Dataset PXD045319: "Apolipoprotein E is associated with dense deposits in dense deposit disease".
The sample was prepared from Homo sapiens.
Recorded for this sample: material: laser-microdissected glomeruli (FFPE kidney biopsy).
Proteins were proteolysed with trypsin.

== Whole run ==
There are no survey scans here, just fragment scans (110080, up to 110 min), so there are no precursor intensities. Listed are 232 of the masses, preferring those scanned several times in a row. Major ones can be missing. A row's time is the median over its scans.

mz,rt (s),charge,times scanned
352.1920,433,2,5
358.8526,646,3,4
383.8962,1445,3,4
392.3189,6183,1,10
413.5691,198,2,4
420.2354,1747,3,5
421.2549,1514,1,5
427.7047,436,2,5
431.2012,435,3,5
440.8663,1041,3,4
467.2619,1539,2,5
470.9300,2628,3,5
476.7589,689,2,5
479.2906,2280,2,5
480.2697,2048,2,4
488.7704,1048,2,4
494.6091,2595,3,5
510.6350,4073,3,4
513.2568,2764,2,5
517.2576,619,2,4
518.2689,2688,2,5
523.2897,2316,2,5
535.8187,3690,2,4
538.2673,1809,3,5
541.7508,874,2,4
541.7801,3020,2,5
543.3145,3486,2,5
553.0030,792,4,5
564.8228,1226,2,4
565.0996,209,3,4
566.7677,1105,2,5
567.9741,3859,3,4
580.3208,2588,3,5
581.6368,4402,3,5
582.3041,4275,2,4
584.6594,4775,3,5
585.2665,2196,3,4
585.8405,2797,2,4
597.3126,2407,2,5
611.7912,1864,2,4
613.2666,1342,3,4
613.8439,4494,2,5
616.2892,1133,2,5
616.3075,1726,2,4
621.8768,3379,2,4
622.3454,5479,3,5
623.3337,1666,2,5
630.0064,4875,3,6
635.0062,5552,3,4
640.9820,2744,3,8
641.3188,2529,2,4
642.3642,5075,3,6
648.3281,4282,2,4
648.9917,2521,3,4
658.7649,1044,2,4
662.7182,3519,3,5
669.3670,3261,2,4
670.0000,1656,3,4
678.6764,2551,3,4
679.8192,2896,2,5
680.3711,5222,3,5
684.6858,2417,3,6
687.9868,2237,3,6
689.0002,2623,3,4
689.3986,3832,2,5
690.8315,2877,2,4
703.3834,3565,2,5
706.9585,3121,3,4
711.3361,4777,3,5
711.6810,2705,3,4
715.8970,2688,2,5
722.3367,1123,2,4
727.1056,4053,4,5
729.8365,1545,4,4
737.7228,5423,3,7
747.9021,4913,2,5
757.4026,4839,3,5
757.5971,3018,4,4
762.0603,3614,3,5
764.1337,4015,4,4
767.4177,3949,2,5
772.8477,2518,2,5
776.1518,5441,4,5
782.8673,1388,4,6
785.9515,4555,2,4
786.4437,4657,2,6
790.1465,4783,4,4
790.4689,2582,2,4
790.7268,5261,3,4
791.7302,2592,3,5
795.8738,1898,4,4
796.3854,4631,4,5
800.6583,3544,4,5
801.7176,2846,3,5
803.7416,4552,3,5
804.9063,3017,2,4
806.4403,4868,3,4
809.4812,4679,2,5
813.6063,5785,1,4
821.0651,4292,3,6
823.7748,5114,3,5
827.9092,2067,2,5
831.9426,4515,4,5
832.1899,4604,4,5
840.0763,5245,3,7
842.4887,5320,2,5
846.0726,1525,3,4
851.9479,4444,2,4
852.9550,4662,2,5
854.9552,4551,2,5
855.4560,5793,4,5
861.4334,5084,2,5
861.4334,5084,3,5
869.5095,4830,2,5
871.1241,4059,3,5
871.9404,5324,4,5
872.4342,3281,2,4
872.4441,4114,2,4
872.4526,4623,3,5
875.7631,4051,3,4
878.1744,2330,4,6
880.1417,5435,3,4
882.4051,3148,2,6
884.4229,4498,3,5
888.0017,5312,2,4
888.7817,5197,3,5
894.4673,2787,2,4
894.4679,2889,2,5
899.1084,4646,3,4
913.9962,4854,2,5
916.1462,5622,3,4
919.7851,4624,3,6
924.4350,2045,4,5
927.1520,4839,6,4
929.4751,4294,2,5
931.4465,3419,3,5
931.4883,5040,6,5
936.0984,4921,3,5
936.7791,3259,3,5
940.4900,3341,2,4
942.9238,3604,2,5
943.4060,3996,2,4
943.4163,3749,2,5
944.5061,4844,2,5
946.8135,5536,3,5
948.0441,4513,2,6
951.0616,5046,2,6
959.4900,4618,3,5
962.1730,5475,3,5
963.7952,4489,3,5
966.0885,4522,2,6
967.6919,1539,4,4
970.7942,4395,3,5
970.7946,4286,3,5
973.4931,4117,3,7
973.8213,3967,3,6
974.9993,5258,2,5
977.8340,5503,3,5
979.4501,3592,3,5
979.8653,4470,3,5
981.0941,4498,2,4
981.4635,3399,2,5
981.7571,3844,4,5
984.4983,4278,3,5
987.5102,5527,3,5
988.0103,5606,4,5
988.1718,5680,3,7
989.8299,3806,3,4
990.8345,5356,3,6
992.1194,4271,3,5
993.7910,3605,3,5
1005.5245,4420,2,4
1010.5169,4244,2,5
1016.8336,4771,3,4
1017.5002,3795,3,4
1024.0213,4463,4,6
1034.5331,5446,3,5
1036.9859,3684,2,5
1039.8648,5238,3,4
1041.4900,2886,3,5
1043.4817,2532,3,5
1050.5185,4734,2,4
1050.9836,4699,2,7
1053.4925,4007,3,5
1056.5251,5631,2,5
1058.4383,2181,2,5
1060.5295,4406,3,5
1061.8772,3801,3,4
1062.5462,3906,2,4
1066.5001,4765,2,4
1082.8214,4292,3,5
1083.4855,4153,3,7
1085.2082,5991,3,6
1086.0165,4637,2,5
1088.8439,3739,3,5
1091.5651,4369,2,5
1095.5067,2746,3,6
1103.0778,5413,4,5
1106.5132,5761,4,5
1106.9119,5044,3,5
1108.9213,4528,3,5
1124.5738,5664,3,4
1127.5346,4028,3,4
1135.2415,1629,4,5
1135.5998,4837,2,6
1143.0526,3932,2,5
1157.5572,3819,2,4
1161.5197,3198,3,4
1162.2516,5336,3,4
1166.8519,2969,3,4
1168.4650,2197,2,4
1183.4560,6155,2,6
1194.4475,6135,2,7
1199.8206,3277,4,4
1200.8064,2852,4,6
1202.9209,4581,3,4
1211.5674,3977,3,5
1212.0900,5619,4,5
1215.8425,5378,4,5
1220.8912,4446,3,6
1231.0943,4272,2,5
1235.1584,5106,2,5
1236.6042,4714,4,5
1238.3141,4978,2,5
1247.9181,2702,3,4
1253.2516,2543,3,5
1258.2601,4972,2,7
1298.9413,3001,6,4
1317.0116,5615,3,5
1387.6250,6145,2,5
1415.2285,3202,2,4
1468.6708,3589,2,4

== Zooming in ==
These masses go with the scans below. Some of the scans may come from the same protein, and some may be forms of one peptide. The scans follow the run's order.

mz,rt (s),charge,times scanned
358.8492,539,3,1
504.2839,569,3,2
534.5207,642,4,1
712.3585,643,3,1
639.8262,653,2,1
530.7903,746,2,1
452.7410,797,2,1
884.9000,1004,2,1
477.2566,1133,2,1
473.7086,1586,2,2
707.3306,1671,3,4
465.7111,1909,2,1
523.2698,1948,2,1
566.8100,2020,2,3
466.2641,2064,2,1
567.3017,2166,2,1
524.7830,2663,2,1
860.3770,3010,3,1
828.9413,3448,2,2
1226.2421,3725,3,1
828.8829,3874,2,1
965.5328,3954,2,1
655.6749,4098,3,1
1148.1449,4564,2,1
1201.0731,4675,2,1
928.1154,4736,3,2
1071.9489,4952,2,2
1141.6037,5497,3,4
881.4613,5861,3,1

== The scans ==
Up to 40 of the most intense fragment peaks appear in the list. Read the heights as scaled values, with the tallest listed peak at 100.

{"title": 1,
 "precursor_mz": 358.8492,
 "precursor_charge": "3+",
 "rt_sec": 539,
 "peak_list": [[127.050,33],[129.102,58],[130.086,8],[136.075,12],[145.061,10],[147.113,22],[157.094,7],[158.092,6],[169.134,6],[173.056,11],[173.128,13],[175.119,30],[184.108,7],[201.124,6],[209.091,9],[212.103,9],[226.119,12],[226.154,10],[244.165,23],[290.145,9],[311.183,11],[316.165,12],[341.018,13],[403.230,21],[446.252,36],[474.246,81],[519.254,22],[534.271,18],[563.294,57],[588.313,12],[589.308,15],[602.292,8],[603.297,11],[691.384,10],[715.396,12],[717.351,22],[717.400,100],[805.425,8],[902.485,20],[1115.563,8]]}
Sequences that fit:
- GDPNKPSGFR (firm)
Source protein: PDZ and LIM domain protein 1 (PDLIM1, O00151)
Identified fragments:
145.061: a2
158.092: y1-NH3
173.056: b2
175.119: y1
563.294: y5
691.384: y6
805.425: y7
902.485: y8

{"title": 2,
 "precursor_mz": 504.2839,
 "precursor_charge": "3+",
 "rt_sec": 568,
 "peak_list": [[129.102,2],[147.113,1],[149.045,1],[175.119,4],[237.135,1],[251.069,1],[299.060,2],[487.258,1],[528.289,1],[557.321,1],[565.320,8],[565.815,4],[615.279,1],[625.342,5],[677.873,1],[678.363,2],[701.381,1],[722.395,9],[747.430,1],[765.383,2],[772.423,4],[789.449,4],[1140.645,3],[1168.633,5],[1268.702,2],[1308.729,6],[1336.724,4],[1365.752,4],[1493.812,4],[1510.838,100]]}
Sequences that fit:
- AGPRPGPRPPGGAPAR (good)
Source protein: Membrane-associated guanylate kinase, WW and PDZ domain-containing protein 2 (MAGI2, Q86UL8)
Identified fragments:
175.119: y1
528.289: y6
565.320: y12^2
625.342: y7
722.395: y8
772.423: b8-NH3
789.449: b8
1140.645: a13
1168.633: b13
1268.702: y13-NH3
1308.729: a15
1336.724: b15
1365.752: y14-NH3
1510.838: p

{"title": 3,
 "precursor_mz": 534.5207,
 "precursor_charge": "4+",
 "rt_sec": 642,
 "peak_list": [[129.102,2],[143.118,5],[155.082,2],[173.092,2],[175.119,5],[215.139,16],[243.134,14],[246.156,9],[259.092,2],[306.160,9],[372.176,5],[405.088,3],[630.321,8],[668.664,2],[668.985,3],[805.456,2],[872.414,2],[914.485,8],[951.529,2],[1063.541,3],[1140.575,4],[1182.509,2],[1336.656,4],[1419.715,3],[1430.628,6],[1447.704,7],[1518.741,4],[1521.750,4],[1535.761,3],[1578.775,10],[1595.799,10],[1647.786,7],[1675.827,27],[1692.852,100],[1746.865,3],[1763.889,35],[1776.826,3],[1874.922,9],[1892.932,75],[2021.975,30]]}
Sequences that fit:
- LEEAPGGQGRPEAGRPASEAR (firm)
Source protein: Membrane-associated guanylate kinase, WW and PDZ domain-containing protein 2 (MAGI2, Q86UL8)
Identified fragments:
155.082: internal PG
175.119: y1
215.139: a2
243.134: b2
246.156: y2
259.092: internal EE
372.176: b3
630.321: y6
914.485: y9
1140.575: y11
1521.750: y15-NH3
1578.775: y16-NH3
1595.799: y16
1675.827: y17-NH3
1692.852: y17
1746.865: y18-NH3
1763.889: y18
1874.922: y19-H2O
1892.932: y19
2021.975: y20

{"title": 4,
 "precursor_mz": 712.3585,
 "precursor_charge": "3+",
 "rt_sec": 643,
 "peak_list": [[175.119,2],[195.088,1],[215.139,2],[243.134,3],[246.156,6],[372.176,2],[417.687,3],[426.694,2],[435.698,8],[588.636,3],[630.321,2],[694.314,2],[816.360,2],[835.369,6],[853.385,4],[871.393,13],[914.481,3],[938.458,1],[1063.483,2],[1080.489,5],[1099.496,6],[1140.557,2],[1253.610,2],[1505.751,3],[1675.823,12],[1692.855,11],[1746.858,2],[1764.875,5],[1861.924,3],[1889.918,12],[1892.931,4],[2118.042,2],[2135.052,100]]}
Same neutral mass as scan 3, at another charge and at about the same time. The peaks in common include that scan's b2, b3, y1, y2, y6, y9, y17 and y19.
Sequences that fit:
- LEEAPGGQGRPEAGRPASEAR (good)
Source protein: Membrane-associated guanylate kinase, WW and PDZ domain-containing protein 2 (MAGI2, Q86UL8)
Identified fragments:
175.119: y1
215.139: a2
243.134: b2
246.156: y2
372.176: b3
588.636: y18^3
630.321: y6
914.481: y9
938.458: y19-NH3^2
1505.751: b15
1675.823: y17-NH3
1692.855: y17
1746.858: y18-NH3
1861.924: a19
1889.918: b19
1892.931: y19
2135.052: p

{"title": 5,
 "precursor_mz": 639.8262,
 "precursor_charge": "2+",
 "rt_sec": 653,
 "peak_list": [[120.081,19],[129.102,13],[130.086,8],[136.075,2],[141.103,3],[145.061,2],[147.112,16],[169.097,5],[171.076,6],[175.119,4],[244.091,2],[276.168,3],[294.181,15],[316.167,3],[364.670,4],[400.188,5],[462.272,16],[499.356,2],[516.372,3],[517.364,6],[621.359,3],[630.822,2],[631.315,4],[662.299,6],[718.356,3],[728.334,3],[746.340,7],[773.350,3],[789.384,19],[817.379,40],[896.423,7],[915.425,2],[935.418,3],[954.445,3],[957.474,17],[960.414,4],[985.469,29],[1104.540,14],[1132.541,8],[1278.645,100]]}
Sequences that fit:
- RSESQGTAPAFK (good)
Source protein: Myosin light chain kinase, smooth muscle (MYLK, Q15746)
Identified fragments:
120.081: immonium F
129.102: y1-H2O
130.086: y1-NH3
141.103: internal AP-CO
147.112: y1
169.097: internal AP
276.168: y2-H2O
294.181: y2
316.167: internal PAF
364.670: b7-H2O^2
400.188: b8-H2O^2
462.272: y4
630.822: p-H2O^2
631.315: p-NH3^2
728.334: b7-H2O
746.340: b7
789.384: a8
817.379: b8
896.423: b9-H2O
957.474: a10
985.469: b10
1104.540: y11-H2O
1132.541: b11
1278.645: p

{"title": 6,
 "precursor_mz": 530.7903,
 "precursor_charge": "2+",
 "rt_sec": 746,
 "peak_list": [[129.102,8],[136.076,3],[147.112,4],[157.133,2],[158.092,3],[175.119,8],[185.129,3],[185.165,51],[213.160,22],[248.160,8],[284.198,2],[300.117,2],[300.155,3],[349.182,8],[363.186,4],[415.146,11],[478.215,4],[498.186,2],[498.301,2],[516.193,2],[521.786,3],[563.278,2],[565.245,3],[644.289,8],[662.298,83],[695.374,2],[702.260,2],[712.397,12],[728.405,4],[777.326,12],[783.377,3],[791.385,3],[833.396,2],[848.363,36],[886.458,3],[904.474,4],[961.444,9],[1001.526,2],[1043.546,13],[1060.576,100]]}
Sequences that fit:
- RLVEVDSSR (good)
Source protein: Lamin-B2 (LMNB2, Q03252)
Identified fragments:
158.092: y1-NH3
175.119: y1
349.182: y3
498.301: b4
521.786: p-H2O^2
563.278: y5
695.374: b6-NH3
712.397: b6
791.385: y7
886.458: b8
904.474: y8
1060.576: p
Likely also present: VLADPSDDTK (2+, m/z 530.76): y1 147.112, b2 213.160, y2 248.160, b3 284.198, y3 363.186, y4 478.215, y5 565.245, y6 662.298, y7 777.326, y8 848.363, y9 961.444

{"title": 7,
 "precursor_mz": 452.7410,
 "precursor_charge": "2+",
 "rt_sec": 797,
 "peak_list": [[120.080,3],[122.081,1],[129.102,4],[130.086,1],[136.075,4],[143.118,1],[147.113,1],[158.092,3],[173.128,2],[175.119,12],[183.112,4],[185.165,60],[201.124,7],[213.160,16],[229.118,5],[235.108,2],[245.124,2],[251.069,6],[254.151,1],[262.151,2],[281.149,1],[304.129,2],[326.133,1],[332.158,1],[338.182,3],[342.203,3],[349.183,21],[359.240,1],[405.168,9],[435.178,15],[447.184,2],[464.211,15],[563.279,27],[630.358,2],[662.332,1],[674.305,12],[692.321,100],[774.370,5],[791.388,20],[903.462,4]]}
Compared with scan 6, the neutral mass is about 156.10 Da lighter. Shared peaks include that scan's y1, y3, y5 and y7. Shifted by that mass: that scan's b4 to 342.203 (b3 here).
Sequences that fit:
- LVEVDSSR (firm)
Source protein: Lamin-B2 (LMNB2, Q03252)
Identified fragments:
158.092: y1-NH3
175.119: y1
185.165: a2
201.124: internal VE-CO
213.160: b2
229.118: internal VE
245.124: y2-NH3
262.151: y2
332.158: y3-NH3
342.203: b3
349.183: y3
447.184: y4-NH3
464.211: y4
563.279: y5
674.305: y6-H2O
692.321: y6
774.370: y7-NH3
791.388: y7

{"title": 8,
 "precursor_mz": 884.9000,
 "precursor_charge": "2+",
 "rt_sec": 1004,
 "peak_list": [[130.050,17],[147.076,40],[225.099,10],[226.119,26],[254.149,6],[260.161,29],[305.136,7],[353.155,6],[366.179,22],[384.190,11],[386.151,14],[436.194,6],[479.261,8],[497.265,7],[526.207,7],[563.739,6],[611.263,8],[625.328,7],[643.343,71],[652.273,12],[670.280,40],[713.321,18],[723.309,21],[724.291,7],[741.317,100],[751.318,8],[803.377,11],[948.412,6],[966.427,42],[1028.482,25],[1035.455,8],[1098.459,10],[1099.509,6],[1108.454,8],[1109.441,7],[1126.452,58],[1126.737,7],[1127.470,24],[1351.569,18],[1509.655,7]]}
Sequences that fit:
- HSQTTDAPQC[Carbamidomethyl]PQGTLQ (firm)
Source protein: Collagen alpha-5(IV) chain (COL4A5, P29400)
Identified fragments:
130.050: y1-NH3
147.076: y1
225.099: b2
226.119: internal PQ
260.161: y2
353.155: b3
384.190: internal PQGT
386.151: internal PQC[Carbamidomethyl]
436.194: b4-H2O
563.739: b10^2
611.263: internal PQC[Carbamidomethyl]PQ
625.328: y6-H2O
643.343: y6
652.273: b6-H2O
670.280: b6
713.321: a7
723.309: b7-H2O
724.291: b7-NH3
741.317: b7
803.377: y7
948.412: b9-H2O
966.427: b9
1028.482: y9
1098.459: a10
1099.509: y10
1108.454: b10-H2O
1109.441: b10-NH3
1126.452: b10
1351.569: b12
1509.655: b14

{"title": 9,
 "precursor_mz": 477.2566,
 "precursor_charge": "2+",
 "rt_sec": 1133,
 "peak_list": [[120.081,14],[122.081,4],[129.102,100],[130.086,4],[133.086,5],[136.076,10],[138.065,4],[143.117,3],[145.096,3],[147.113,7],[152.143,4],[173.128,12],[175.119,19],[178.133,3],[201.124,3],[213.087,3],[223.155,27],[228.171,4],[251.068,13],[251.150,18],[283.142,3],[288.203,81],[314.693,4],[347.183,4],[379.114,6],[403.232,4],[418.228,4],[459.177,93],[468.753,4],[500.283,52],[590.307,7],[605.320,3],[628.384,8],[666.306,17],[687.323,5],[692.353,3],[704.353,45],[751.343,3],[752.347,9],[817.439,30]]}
Sequences that fit:
- [Gln->pyro-Glu]-QDVKPDIR (firm)
Source protein: Membrane-associated guanylate kinase, WW and PDZ domain-containing protein 2 (MAGI2, Q86UL8)
Identified fragments:
175.119: y1
288.203: y2
314.693: y5^2
403.232: y3
500.283: y4
628.384: y5
666.306: b6

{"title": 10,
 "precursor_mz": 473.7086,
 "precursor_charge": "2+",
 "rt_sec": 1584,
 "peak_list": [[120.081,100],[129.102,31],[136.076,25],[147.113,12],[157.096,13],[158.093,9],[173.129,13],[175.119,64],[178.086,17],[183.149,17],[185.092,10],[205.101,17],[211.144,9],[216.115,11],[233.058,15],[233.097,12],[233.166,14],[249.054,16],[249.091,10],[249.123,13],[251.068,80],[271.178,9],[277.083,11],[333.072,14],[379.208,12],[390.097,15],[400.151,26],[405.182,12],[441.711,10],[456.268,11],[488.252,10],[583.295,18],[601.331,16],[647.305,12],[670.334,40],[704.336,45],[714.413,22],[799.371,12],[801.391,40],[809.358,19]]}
Sequences that fit:
- M[Oxidation]ESGFGFR (firm)
Source protein: Membrane-associated guanylate kinase, WW and PDZ domain-containing protein 2 (MAGI2, Q86UL8)
Identified fragments:
120.081: immonium F
158.093: y1-NH3
175.119: y1
249.091: a2
277.083: b2
379.208: y3
441.711: p-CH4SO^2
583.295: y5
670.334: y6
799.371: y7

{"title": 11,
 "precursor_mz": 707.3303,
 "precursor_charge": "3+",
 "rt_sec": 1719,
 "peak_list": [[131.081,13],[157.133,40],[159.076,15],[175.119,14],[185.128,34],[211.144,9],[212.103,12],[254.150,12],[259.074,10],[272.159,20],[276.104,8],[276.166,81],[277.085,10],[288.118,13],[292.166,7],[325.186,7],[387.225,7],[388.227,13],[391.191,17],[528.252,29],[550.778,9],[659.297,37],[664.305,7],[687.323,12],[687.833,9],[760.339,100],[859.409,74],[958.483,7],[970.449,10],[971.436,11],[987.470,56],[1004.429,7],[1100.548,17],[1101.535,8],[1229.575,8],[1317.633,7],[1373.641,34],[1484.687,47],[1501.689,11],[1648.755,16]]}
Sequences that fit:
- LASAEM[Oxidation]QGSELQVTMHDTR (firm)
Source protein: Basal cell adhesion molecule (BCAM, P50895)
Identified fragments:
131.081: internal AS-CO
157.133: a2
159.076: internal AS
175.119: y1
185.128: b2
254.150: b3-H2O
259.074: internal EM[Oxidation]-H2O
272.159: b3
276.166: y2
277.085: internal EM[Oxidation]
288.118: internal SAE
325.186: b4-H2O
391.191: y3
528.252: y4
550.778: y9^2
659.297: y5
687.323: y12^2
760.339: y6
859.409: y7
970.449: y8-NH3
987.470: y8
1100.548: y9
1229.575: y10
1373.641: y12
1484.687: y13-NH3
1501.689: y13
1648.755: y14

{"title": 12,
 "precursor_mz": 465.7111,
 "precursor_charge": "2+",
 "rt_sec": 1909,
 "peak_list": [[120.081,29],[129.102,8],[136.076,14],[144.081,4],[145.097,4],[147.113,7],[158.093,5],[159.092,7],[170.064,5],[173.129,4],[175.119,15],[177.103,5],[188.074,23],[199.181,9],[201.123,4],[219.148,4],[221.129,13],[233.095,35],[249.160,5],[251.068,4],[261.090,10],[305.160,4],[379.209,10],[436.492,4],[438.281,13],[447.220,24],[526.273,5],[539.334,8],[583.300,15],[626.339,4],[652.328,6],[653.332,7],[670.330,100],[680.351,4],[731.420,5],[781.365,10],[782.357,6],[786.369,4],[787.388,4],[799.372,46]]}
Relative to scan 10, the neutral mass is about 16.00 Da lighter. Shared peaks include scan 10's y1, y3, y5, y6 and y7. Shifted by that mass: that scan's b2 to 261.090.
Sequences that fit:
- MESGFGFR (firm)
Source protein: Membrane-associated guanylate kinase, WW and PDZ domain-containing protein 2 (MAGI2, Q86UL8)
Identified fragments:
120.081: immonium F
158.093: y1-NH3
175.119: y1
233.095: a2
261.090: b2
305.160: y2-NH3
379.209: y3
526.273: y4
583.300: y5
670.330: y6
781.365: y7-H2O
799.372: y7

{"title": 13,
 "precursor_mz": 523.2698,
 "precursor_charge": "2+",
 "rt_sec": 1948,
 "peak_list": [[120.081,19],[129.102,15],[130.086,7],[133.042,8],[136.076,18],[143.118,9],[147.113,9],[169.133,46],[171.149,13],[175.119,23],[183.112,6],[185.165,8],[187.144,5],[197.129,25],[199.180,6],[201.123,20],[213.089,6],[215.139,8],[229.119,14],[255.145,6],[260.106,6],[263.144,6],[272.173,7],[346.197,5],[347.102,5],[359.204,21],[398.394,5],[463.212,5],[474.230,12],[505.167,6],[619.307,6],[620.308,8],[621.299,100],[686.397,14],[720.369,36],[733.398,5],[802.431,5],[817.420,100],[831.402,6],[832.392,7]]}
Sequences that fit:
- LDPVFDSPR (firm)
Source protein: SUN domain-containing protein 1 (SUN1, O94901)
Identified fragments:
120.081: immonium F
169.133: internal PV-CO
175.119: y1
197.129: internal PV
201.123: a2
213.089: internal DP
229.119: b2
255.145: y2-NH3
272.173: y2
359.204: y3
474.230: y4
621.299: y5
720.369: y6
817.420: y7

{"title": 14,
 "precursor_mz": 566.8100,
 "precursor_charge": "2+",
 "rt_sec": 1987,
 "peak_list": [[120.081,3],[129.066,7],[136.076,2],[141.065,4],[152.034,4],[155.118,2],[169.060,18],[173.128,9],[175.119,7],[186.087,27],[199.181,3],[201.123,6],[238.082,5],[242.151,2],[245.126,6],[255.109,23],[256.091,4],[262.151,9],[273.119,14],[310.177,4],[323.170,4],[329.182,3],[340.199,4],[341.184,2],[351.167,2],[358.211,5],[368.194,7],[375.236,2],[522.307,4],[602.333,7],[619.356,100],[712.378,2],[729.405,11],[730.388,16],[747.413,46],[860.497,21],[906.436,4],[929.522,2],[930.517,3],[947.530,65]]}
Sequences that fit:
- GQSIQPFISR (firm)
Source protein: Collagen alpha-5(IV) chain (COL4A5, P29400)
Identified fragments:
120.081: immonium F
169.060: b2-NH3
173.128: internal SI-CO
175.119: y1
186.087: b2
201.123: internal SI
242.151: internal IQ
245.126: a3
255.109: b3-H2O
256.091: b3-NH3
262.151: y2
273.119: b3
329.182: internal QSI
358.211: y3-NH3
368.194: b4-H2O
375.236: y3
522.307: y4
602.333: y5-NH3
619.356: y5
729.405: y6-H2O
730.388: y6-NH3
747.413: y6
860.497: y7
929.522: y8-H2O
947.530: y8

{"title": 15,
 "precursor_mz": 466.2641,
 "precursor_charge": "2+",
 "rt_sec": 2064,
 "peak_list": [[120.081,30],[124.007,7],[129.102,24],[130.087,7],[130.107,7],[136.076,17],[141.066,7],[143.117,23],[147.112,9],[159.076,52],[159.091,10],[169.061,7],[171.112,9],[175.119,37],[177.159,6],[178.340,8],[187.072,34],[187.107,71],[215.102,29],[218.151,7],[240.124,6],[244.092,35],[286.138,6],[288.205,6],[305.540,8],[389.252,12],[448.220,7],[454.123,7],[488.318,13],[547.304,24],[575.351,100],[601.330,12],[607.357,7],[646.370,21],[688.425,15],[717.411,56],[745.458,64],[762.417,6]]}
Sequences that fit:
- DAGLSVTLR (firm)
Source protein: Membrane-associated guanylate kinase, WW and PDZ domain-containing protein 2 (MAGI2, Q86UL8)
Identified fragments:
143.117: internal GL-CO
159.076: a2
169.061: b2-H2O
171.112: internal GL
175.119: y1
187.072: b2
187.107: internal SV
244.092: b3
288.205: y2
389.252: y3
488.318: y4
575.351: y5
688.425: y6
745.458: y7

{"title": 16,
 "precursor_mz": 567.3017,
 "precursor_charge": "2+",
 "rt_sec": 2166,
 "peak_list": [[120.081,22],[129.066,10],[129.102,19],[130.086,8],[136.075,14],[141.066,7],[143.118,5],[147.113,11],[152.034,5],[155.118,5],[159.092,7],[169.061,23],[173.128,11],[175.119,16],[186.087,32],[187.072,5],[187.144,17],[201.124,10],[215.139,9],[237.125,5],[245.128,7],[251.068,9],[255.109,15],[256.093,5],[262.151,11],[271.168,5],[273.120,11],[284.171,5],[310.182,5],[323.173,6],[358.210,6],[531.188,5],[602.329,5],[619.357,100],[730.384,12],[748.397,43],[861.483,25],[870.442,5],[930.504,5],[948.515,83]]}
Compared with scan 14, the neutral mass is about 0.98 Da heavier. Shared peaks include scan 14's b2, b3, y1, y2 and y5. Shifted by that mass: that scan's y6 to 748.397, y7 to 861.483, y8 to 948.515.
Sequences that fit:
- GQSIQ[Deamidated]PFISR (firm)
Source protein: Collagen alpha-5(IV) chain (COL4A5, P29400)
Identified fragments:
120.081: immonium F
169.061: b2-NH3
173.128: internal SI-CO
175.119: y1
186.087: b2
201.124: internal SI
245.128: internal PF
255.109: b3-H2O
256.093: b3-NH3
262.151: y2
273.120: b3
310.182: y5^2
358.210: y3-NH3
602.329: y5-NH3
619.357: y5
730.384: y6-H2O
748.397: y6
861.483: y7
930.504: y8-H2O
948.515: y8

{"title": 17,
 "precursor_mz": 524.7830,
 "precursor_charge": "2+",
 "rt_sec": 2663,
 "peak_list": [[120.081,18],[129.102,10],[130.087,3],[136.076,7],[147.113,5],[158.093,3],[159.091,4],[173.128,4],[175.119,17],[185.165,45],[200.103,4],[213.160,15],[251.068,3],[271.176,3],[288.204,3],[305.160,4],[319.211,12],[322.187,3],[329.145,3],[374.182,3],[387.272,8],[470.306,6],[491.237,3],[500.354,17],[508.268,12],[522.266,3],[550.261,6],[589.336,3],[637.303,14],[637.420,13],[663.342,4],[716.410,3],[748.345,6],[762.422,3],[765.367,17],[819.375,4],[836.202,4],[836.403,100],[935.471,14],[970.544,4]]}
Sequences that fit:
- LVAQEWFR (firm)
Source protein: KN motif and ankyrin repeat domain-containing protein 3 (KANK3, Q6NY19)
Identified fragments:
120.081: immonium F
158.093: y1-NH3
159.091: immonium W
175.119: y1
185.165: a2
200.103: internal AQ
213.160: b2
305.160: y2-NH3
322.187: y2
329.145: internal AQE
374.182: y5-H2O^2
491.237: y3-NH3
508.268: y3
637.303: y4
748.345: y5-NH3
765.367: y5
819.375: y6-NH3
836.403: y6
935.471: y7

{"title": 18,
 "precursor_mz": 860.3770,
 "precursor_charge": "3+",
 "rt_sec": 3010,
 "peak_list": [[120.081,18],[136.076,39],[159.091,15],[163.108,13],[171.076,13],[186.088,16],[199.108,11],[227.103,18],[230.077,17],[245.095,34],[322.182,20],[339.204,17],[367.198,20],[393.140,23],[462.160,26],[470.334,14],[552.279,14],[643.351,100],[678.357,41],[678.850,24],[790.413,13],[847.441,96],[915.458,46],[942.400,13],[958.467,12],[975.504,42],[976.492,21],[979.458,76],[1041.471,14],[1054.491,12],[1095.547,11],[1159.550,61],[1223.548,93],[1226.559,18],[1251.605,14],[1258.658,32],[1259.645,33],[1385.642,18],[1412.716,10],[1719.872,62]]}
Sequences that fit:
- NDYSYWLSTPEPM[Oxidation]PM[Oxidation]SM[Oxidation]QP[Oxidation]LK (speculative)
- NDYSYWLSTPEPM[Oxidation]P[Oxidation]M[Oxidation]SM[Oxidation]QPLK (speculative)
- NDYSYWLSTPEP[Oxidation]MPM[Oxidation]SM[Oxidation]QP[Oxidation]LK (speculative)
- NDYSYWLSTPEP[Oxidation]MP[Oxidation]M[Oxidation]SM[Oxidation]QPLK (speculative)
The fragments leave the site open.
Source protein: Collagen alpha-5(IV) chain (COL4A5, P29400), if the peptide is right
Identified fragments (first sequence):
136.076: immonium Y
159.091: immonium W
230.077: b2
393.140: b3
462.160: b4-H2O
915.458: y8-CH4SO
942.400: b7
979.458: y8
1041.471: y17-H2O^2
1159.550: y10-CH4SO
1223.548: y10
1385.642: y12-CH4SO

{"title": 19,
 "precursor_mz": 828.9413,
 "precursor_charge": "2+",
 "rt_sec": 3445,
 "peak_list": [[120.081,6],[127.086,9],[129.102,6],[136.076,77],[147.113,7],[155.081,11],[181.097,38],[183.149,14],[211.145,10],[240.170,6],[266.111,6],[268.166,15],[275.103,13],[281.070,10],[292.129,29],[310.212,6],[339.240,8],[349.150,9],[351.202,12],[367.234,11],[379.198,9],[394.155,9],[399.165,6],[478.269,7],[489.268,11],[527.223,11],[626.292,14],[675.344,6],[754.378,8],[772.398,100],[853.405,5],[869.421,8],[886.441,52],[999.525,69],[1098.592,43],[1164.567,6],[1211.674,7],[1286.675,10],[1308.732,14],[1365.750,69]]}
Sequences that fit: none found

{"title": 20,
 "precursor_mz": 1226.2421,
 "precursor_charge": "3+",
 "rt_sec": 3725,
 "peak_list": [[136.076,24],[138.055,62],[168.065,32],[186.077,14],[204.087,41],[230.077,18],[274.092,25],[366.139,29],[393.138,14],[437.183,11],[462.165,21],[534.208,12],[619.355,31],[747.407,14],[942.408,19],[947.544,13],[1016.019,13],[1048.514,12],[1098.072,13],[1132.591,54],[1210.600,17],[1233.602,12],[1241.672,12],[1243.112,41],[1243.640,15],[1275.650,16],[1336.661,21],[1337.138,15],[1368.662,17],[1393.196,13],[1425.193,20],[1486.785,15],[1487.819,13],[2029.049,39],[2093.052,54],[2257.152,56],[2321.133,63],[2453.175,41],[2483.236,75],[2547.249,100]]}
Sequences that fit:
- NDYSYWLSTPEPMP[Oxidation]M[Oxidation]SM[Oxidation]QPLKGQSIQPFISR (speculative)
- NDYSYWLSTPEPMPM[Oxidation]SM[Oxidation]QP[Oxidation]LKGQSIQPFISR (speculative)
- NDYSYWLSTPEPMP[Oxidation]MSM[Oxidation]QP[Oxidation]LKGQSIQPFISR (speculative)
The fragments leave the site open.
Source protein: Collagen alpha-5(IV) chain (COL4A5, P29400), if the peptide is right
Identified fragments (first sequence):
136.076: immonium Y
230.077: b2
393.138: b3
437.183: internal SYW
462.165: b4-H2O
619.355: y5
747.407: y6
942.408: b7
947.544: y8
1132.591: y10
2029.049: y18-CH4SO
2093.052: y18
2257.152: y20-CH4SO
2321.133: y20
2483.236: y22-CH4SO
2547.249: y22

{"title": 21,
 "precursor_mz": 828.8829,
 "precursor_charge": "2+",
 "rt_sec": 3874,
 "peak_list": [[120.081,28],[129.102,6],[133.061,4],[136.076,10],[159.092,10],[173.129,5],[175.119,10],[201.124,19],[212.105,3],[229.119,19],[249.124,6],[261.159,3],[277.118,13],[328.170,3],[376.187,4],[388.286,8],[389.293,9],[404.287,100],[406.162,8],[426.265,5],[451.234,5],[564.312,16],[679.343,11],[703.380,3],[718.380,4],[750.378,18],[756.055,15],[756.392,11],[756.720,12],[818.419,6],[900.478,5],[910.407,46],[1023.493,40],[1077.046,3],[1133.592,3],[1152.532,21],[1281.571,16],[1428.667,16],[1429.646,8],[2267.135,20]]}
Sequences that fit:
- VEFEELC[Carbamidomethyl]ADLFER (firm)
Source protein: Hypoxia up-regulated protein 1 (HYOU1, Q9Y4L1)
Identified fragments:
120.081: immonium F
175.119: y1
201.124: a2
229.119: b2
249.124: internal EF-CO
261.159: internal LF
277.118: internal EF
376.187: b3
406.162: internal EFE
451.234: y3
564.312: y4
679.343: y5
750.378: y6
910.407: y7
1023.493: y8
1152.532: y9
1281.571: y10

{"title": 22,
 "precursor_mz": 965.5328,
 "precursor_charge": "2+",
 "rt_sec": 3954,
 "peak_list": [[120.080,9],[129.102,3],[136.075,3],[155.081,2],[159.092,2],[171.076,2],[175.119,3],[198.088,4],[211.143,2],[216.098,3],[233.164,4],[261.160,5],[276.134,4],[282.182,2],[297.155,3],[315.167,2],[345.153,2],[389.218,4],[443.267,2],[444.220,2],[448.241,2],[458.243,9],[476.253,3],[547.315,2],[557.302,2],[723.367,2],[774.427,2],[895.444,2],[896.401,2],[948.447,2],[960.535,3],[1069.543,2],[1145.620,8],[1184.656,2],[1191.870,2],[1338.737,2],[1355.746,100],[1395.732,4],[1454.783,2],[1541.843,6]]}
Sequences that fit:
- LFQSVPIGQSVNLVLC[Carbamidomethyl]R (firm)
Source protein: Membrane-associated guanylate kinase, WW and PDZ domain-containing protein 2 (MAGI2, Q86UL8)
Identified fragments:
120.080: immonium F
175.119: y1
198.088: internal QS-H2O
211.143: internal PI
216.098: internal QS
233.164: a2
261.160: b2
276.134: internal FQ
297.155: internal QSV-H2O
315.167: internal QSV
389.218: b3
448.241: y3
458.243: b4-H2O
476.253: b4
557.302: b5-H2O
774.427: y6
960.535: y8
1145.620: y10
1338.737: y12-NH3
1355.746: y12
1541.843: y14

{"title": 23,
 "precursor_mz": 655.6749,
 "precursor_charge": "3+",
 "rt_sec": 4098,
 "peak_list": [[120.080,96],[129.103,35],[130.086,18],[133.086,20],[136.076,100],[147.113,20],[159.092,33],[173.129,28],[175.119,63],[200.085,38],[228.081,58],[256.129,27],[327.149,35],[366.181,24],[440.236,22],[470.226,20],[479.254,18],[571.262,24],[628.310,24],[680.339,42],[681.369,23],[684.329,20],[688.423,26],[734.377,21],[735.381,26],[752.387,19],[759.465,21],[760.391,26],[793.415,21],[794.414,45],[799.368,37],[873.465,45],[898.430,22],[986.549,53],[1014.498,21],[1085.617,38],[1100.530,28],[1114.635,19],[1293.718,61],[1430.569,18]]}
Sequences that fit:
- DHLLSVSLSGYINYLDR (good)
Source protein: WD repeat-containing protein 1 (WDR1, O75083)
Identified fragments:
136.076: immonium Y
175.119: y1
366.181: b3
470.226: y7-NH3^2
479.254: b4
680.339: y5
734.377: b7-H2O
735.381: y13-NH3^2
752.387: b7
793.415: y6
1100.530: y9

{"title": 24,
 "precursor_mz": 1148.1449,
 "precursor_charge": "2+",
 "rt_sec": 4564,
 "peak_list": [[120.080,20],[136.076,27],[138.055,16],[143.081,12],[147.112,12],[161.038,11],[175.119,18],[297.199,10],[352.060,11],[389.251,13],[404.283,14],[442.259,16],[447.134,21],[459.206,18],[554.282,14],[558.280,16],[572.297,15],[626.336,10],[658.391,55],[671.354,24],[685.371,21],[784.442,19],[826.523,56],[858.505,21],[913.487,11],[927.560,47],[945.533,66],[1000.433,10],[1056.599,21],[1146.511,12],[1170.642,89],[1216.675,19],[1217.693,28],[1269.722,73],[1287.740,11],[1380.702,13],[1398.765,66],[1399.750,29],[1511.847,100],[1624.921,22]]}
Sequences that fit:
- LVSEELLLEVNETPVAGLTIR (firm)
Source protein: Membrane-associated guanylate kinase, WW and PDZ domain-containing protein 2 (MAGI2, Q86UL8)
Identified fragments:
175.119: y1
389.251: y3
459.206: internal SEEL
558.280: b5
671.354: b6
784.442: b7
826.523: y8
927.560: y9
1056.599: y10
1170.642: y11
1269.722: y12
1398.765: y13
1511.847: y14
1624.921: y15

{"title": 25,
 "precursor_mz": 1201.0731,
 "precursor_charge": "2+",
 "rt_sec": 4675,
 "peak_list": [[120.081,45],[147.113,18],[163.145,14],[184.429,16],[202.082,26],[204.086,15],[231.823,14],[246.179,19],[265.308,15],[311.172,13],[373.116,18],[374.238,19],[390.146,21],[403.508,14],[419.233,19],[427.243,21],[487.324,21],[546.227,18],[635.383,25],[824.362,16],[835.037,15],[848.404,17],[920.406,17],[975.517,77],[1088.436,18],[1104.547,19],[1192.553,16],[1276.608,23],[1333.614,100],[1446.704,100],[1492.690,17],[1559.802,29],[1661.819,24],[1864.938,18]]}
Sequences that fit:
- SNMGFGFTIIGGDEPDEFLQVK (firm)
Source protein: Membrane-associated guanylate kinase, WW and PDZ domain-containing protein 2 (MAGI2, Q86UL8)
Identified fragments:
120.081: immonium F
147.113: y1
202.082: b2
246.179: y2
373.116: b4-NH3
374.238: y3
390.146: b4
487.324: y4
975.517: y8
1104.547: y9
1192.553: p-NH3^2
1276.608: y11
1333.614: y12
1446.704: y13
1559.802: y14
1864.938: y17

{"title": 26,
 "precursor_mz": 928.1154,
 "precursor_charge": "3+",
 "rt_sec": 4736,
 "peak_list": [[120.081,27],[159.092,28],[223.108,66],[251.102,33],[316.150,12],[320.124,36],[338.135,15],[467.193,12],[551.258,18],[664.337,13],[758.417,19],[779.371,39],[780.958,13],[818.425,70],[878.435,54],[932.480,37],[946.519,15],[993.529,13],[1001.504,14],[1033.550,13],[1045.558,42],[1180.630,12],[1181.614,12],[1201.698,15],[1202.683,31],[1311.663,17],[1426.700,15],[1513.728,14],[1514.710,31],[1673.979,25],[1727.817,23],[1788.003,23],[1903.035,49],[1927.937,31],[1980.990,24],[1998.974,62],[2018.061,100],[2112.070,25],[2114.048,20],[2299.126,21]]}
Sequences that fit:
- SYSFWLATVDVSDMFSKP[Oxidation]QSETLK (firm)
Source protein: Collagen alpha-5(IV) chain (COL4A5, P29400)
Identified fragments:
120.081: immonium F
159.092: immonium W
223.108: a2
251.102: b2
316.150: internal TVD
320.124: b3-H2O
338.135: b3
467.193: b4-H2O
818.425: y7
946.519: y8
1033.550: y9
1180.630: y10
1311.663: y11
1426.700: y12
1513.728: y13
1727.817: y15
1927.937: y17
1980.990: y18-H2O
1998.974: y18
2112.070: y19

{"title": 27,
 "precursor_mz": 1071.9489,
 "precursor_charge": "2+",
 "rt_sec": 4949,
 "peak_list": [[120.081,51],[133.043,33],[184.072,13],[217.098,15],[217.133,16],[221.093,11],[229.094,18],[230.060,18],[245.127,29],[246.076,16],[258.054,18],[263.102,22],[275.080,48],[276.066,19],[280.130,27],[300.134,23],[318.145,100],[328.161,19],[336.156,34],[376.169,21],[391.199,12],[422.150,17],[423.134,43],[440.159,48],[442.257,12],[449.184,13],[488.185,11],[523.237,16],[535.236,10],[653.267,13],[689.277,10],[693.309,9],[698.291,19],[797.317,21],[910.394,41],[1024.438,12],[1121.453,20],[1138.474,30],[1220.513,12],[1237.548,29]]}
Sequences that fit:
- FSTMPFMFC[Carbamidomethyl]NINNVC[Carbamidomethyl]NF (good)
Source protein: Collagen alpha-5(IV) chain (COL4A5, P29400)
Identified fragments:
120.081: immonium F
133.043: immonium C(cam)
217.098: b2-H2O
263.102: y2-NH3
280.130: y2
318.145: b3-H2O
328.161: internal NNV
336.156: b3
376.169: internal MPF
422.150: y3-H2O
423.134: y3-NH3
440.159: y3
449.184: b4-H2O
523.237: internal PFMF
535.236: internal FC[Carbamidomethyl]NI
653.267: y5
693.309: b6-H2O

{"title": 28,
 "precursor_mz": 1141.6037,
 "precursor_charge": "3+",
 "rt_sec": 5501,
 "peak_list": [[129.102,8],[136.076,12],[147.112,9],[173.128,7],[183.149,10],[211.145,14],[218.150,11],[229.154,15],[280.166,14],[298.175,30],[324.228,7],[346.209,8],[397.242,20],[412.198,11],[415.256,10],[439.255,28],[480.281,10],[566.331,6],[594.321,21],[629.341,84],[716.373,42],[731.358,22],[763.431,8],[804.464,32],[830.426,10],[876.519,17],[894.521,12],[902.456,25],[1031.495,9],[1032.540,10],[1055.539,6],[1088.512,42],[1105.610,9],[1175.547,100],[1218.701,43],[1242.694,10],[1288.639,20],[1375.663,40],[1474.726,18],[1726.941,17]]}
Sequences that fit:
- ITTVPLPTAPNIPIIDYEVSISGEWSPWQAK (firm)
Source protein: Cytoplasmic dynein 1 heavy chain 1 (DYNC1H1, Q14204)
Identified fragments:
129.102: y1-H2O
136.076: immonium Y
147.112: y1
183.149: internal PL-CO
211.145: internal PL
218.150: y2
298.175: b3-H2O
324.228: internal IPI
346.209: y3
397.242: b4-H2O
412.198: internal PWQ
415.256: b4
439.255: internal PIID
480.281: internal PLPTA
594.321: internal PTAPNI
629.341: y5
716.373: y6
731.358: internal PIIDYE
876.519: b9-H2O
894.521: b9
902.456: y7
1031.495: y8
1088.512: y9
1175.547: y10
1218.701: b12
1288.639: y11
1375.663: y12
1474.726: y13

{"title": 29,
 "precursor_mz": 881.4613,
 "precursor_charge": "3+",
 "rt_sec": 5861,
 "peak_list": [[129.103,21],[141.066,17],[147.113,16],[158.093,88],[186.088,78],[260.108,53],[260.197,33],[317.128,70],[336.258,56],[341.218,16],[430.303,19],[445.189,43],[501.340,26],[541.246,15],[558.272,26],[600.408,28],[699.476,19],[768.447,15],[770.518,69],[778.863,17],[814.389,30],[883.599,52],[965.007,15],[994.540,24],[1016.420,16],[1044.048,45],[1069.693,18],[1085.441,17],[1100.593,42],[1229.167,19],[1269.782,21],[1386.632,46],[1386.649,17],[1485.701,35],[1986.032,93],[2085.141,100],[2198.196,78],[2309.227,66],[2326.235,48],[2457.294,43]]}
Sequences that fit:
- NAMQIVGFMDHEAESVLAVVAAVLK (firm)
Source protein: Unconventional myosin-Ib (MYO1B, O43795)
Identified fragments:
129.103: y1-H2O
147.113: y1
158.093: a2
186.088: b2
260.108: internal MQ
260.197: y2
317.128: b3
341.218: internal QIV
430.303: y4
445.189: b4
501.340: y5
541.246: b5-NH3
558.272: b5
600.408: y6
699.476: y7
768.447: y15^2
770.518: y8
883.599: y9
965.007: y18^2
1069.693: y11
1229.167: y23^2
1269.782: y13
1986.032: y19
2198.196: y21
2309.227: y22-NH3
2326.235: y22
2457.294: y23

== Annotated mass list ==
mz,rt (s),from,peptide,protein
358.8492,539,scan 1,GDPNKPSGFR,PDLIM1
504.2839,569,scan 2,AGPRPGPRPPGGAPAR,MAGI2
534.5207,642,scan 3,LEEAPGGQGRPEAGRPASEAR,MAGI2
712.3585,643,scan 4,LEEAPGGQGRPEAGRPASEAR,MAGI2
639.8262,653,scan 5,RSESQGTAPAFK,MYLK
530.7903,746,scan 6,RLVEVDSSR,LMNB2
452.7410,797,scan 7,LVEVDSSR,LMNB2
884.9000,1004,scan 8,HSQTTDAPQC[Carbamidomethyl]PQGTLQ,COL4A5
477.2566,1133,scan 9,[Gln->pyro-Glu]-QDVKPDIR,MAGI2
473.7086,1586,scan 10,M[Oxidation]ESGFGFR,MAGI2
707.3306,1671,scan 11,LASAEM[Oxidation]QGSELQVTMHDTR,BCAM
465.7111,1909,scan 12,MESGFGFR,MAGI2
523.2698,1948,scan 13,LDPVFDSPR,SUN1
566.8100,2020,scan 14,GQSIQPFISR,COL4A5
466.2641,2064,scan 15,DAGLSVTLR,MAGI2
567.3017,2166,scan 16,GQSIQ[Deamidated]PFISR,COL4A5
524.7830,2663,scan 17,LVAQEWFR,KANK3
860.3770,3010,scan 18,NDYSYWLSTPEPM[Oxidation]PM[Oxidation]SM[Oxidation]QP[Oxidation]LK (only a guess),"COL4A5, if the peptide is right"
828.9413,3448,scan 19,unlabelled,-
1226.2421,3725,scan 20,NDYSYWLSTPEPMP[Oxidation]M[Oxidation]SM[Oxidation]QPLKGQSIQPFISR (only a guess),"COL4A5, if the peptide is right"
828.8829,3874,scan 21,VEFEELC[Carbamidomethyl]ADLFER,HYOU1
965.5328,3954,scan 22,LFQSVPIGQSVNLVLC[Carbamidomethyl]R,MAGI2
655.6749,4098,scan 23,DHLLSVSLSGYINYLDR,WDR1
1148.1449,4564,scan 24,LVSEELLLEVNETPVAGLTIR,MAGI2
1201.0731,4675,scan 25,SNMGFGFTIIGGDEPDEFLQVK,MAGI2
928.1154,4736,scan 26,SYSFWLATVDVSDMFSKP[Oxidation]QSETLK,COL4A5
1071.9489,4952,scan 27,FSTMPFMFC[Carbamidomethyl]NINNVC[Carbamidomethyl]NF,COL4A5
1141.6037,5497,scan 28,ITTVPLPTAPNIPIIDYEVSISGEWSPWQAK,DYNC1H1
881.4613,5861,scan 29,NAMQIVGFMDHEAESVLAVVAAVLK,MYO1B

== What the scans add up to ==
- Scans 2, 3, 4, 9, 10, 12, 15, 22, 24 and 25: 8 peptides of Membrane-associated guanylate kinase, WW and PDZ domain-containing protein 2 (MAGI2, Q86UL8). These scans cover residues 60-80, 432-453, 492-508, 784-791, 997-1005, 1077-1084, 1328-1348 and 1410-1425 of its 1455 residues.
- Scans 6 and 7: 2 peptides of Lamin-B2 (LMNB2, Q03252). These scans cover residues 240-248 of its 620 residues.
- Scans 8, 14, 16, 26 and 27: 4 peptides of Collagen alpha-5(IV) chain (COL4A5, P29400). These scans cover residues 1467-1482, 1513-1529, 1554-1563 and 1644-1667 of its 1685 residues. Scans 18 and 20 may belong here too.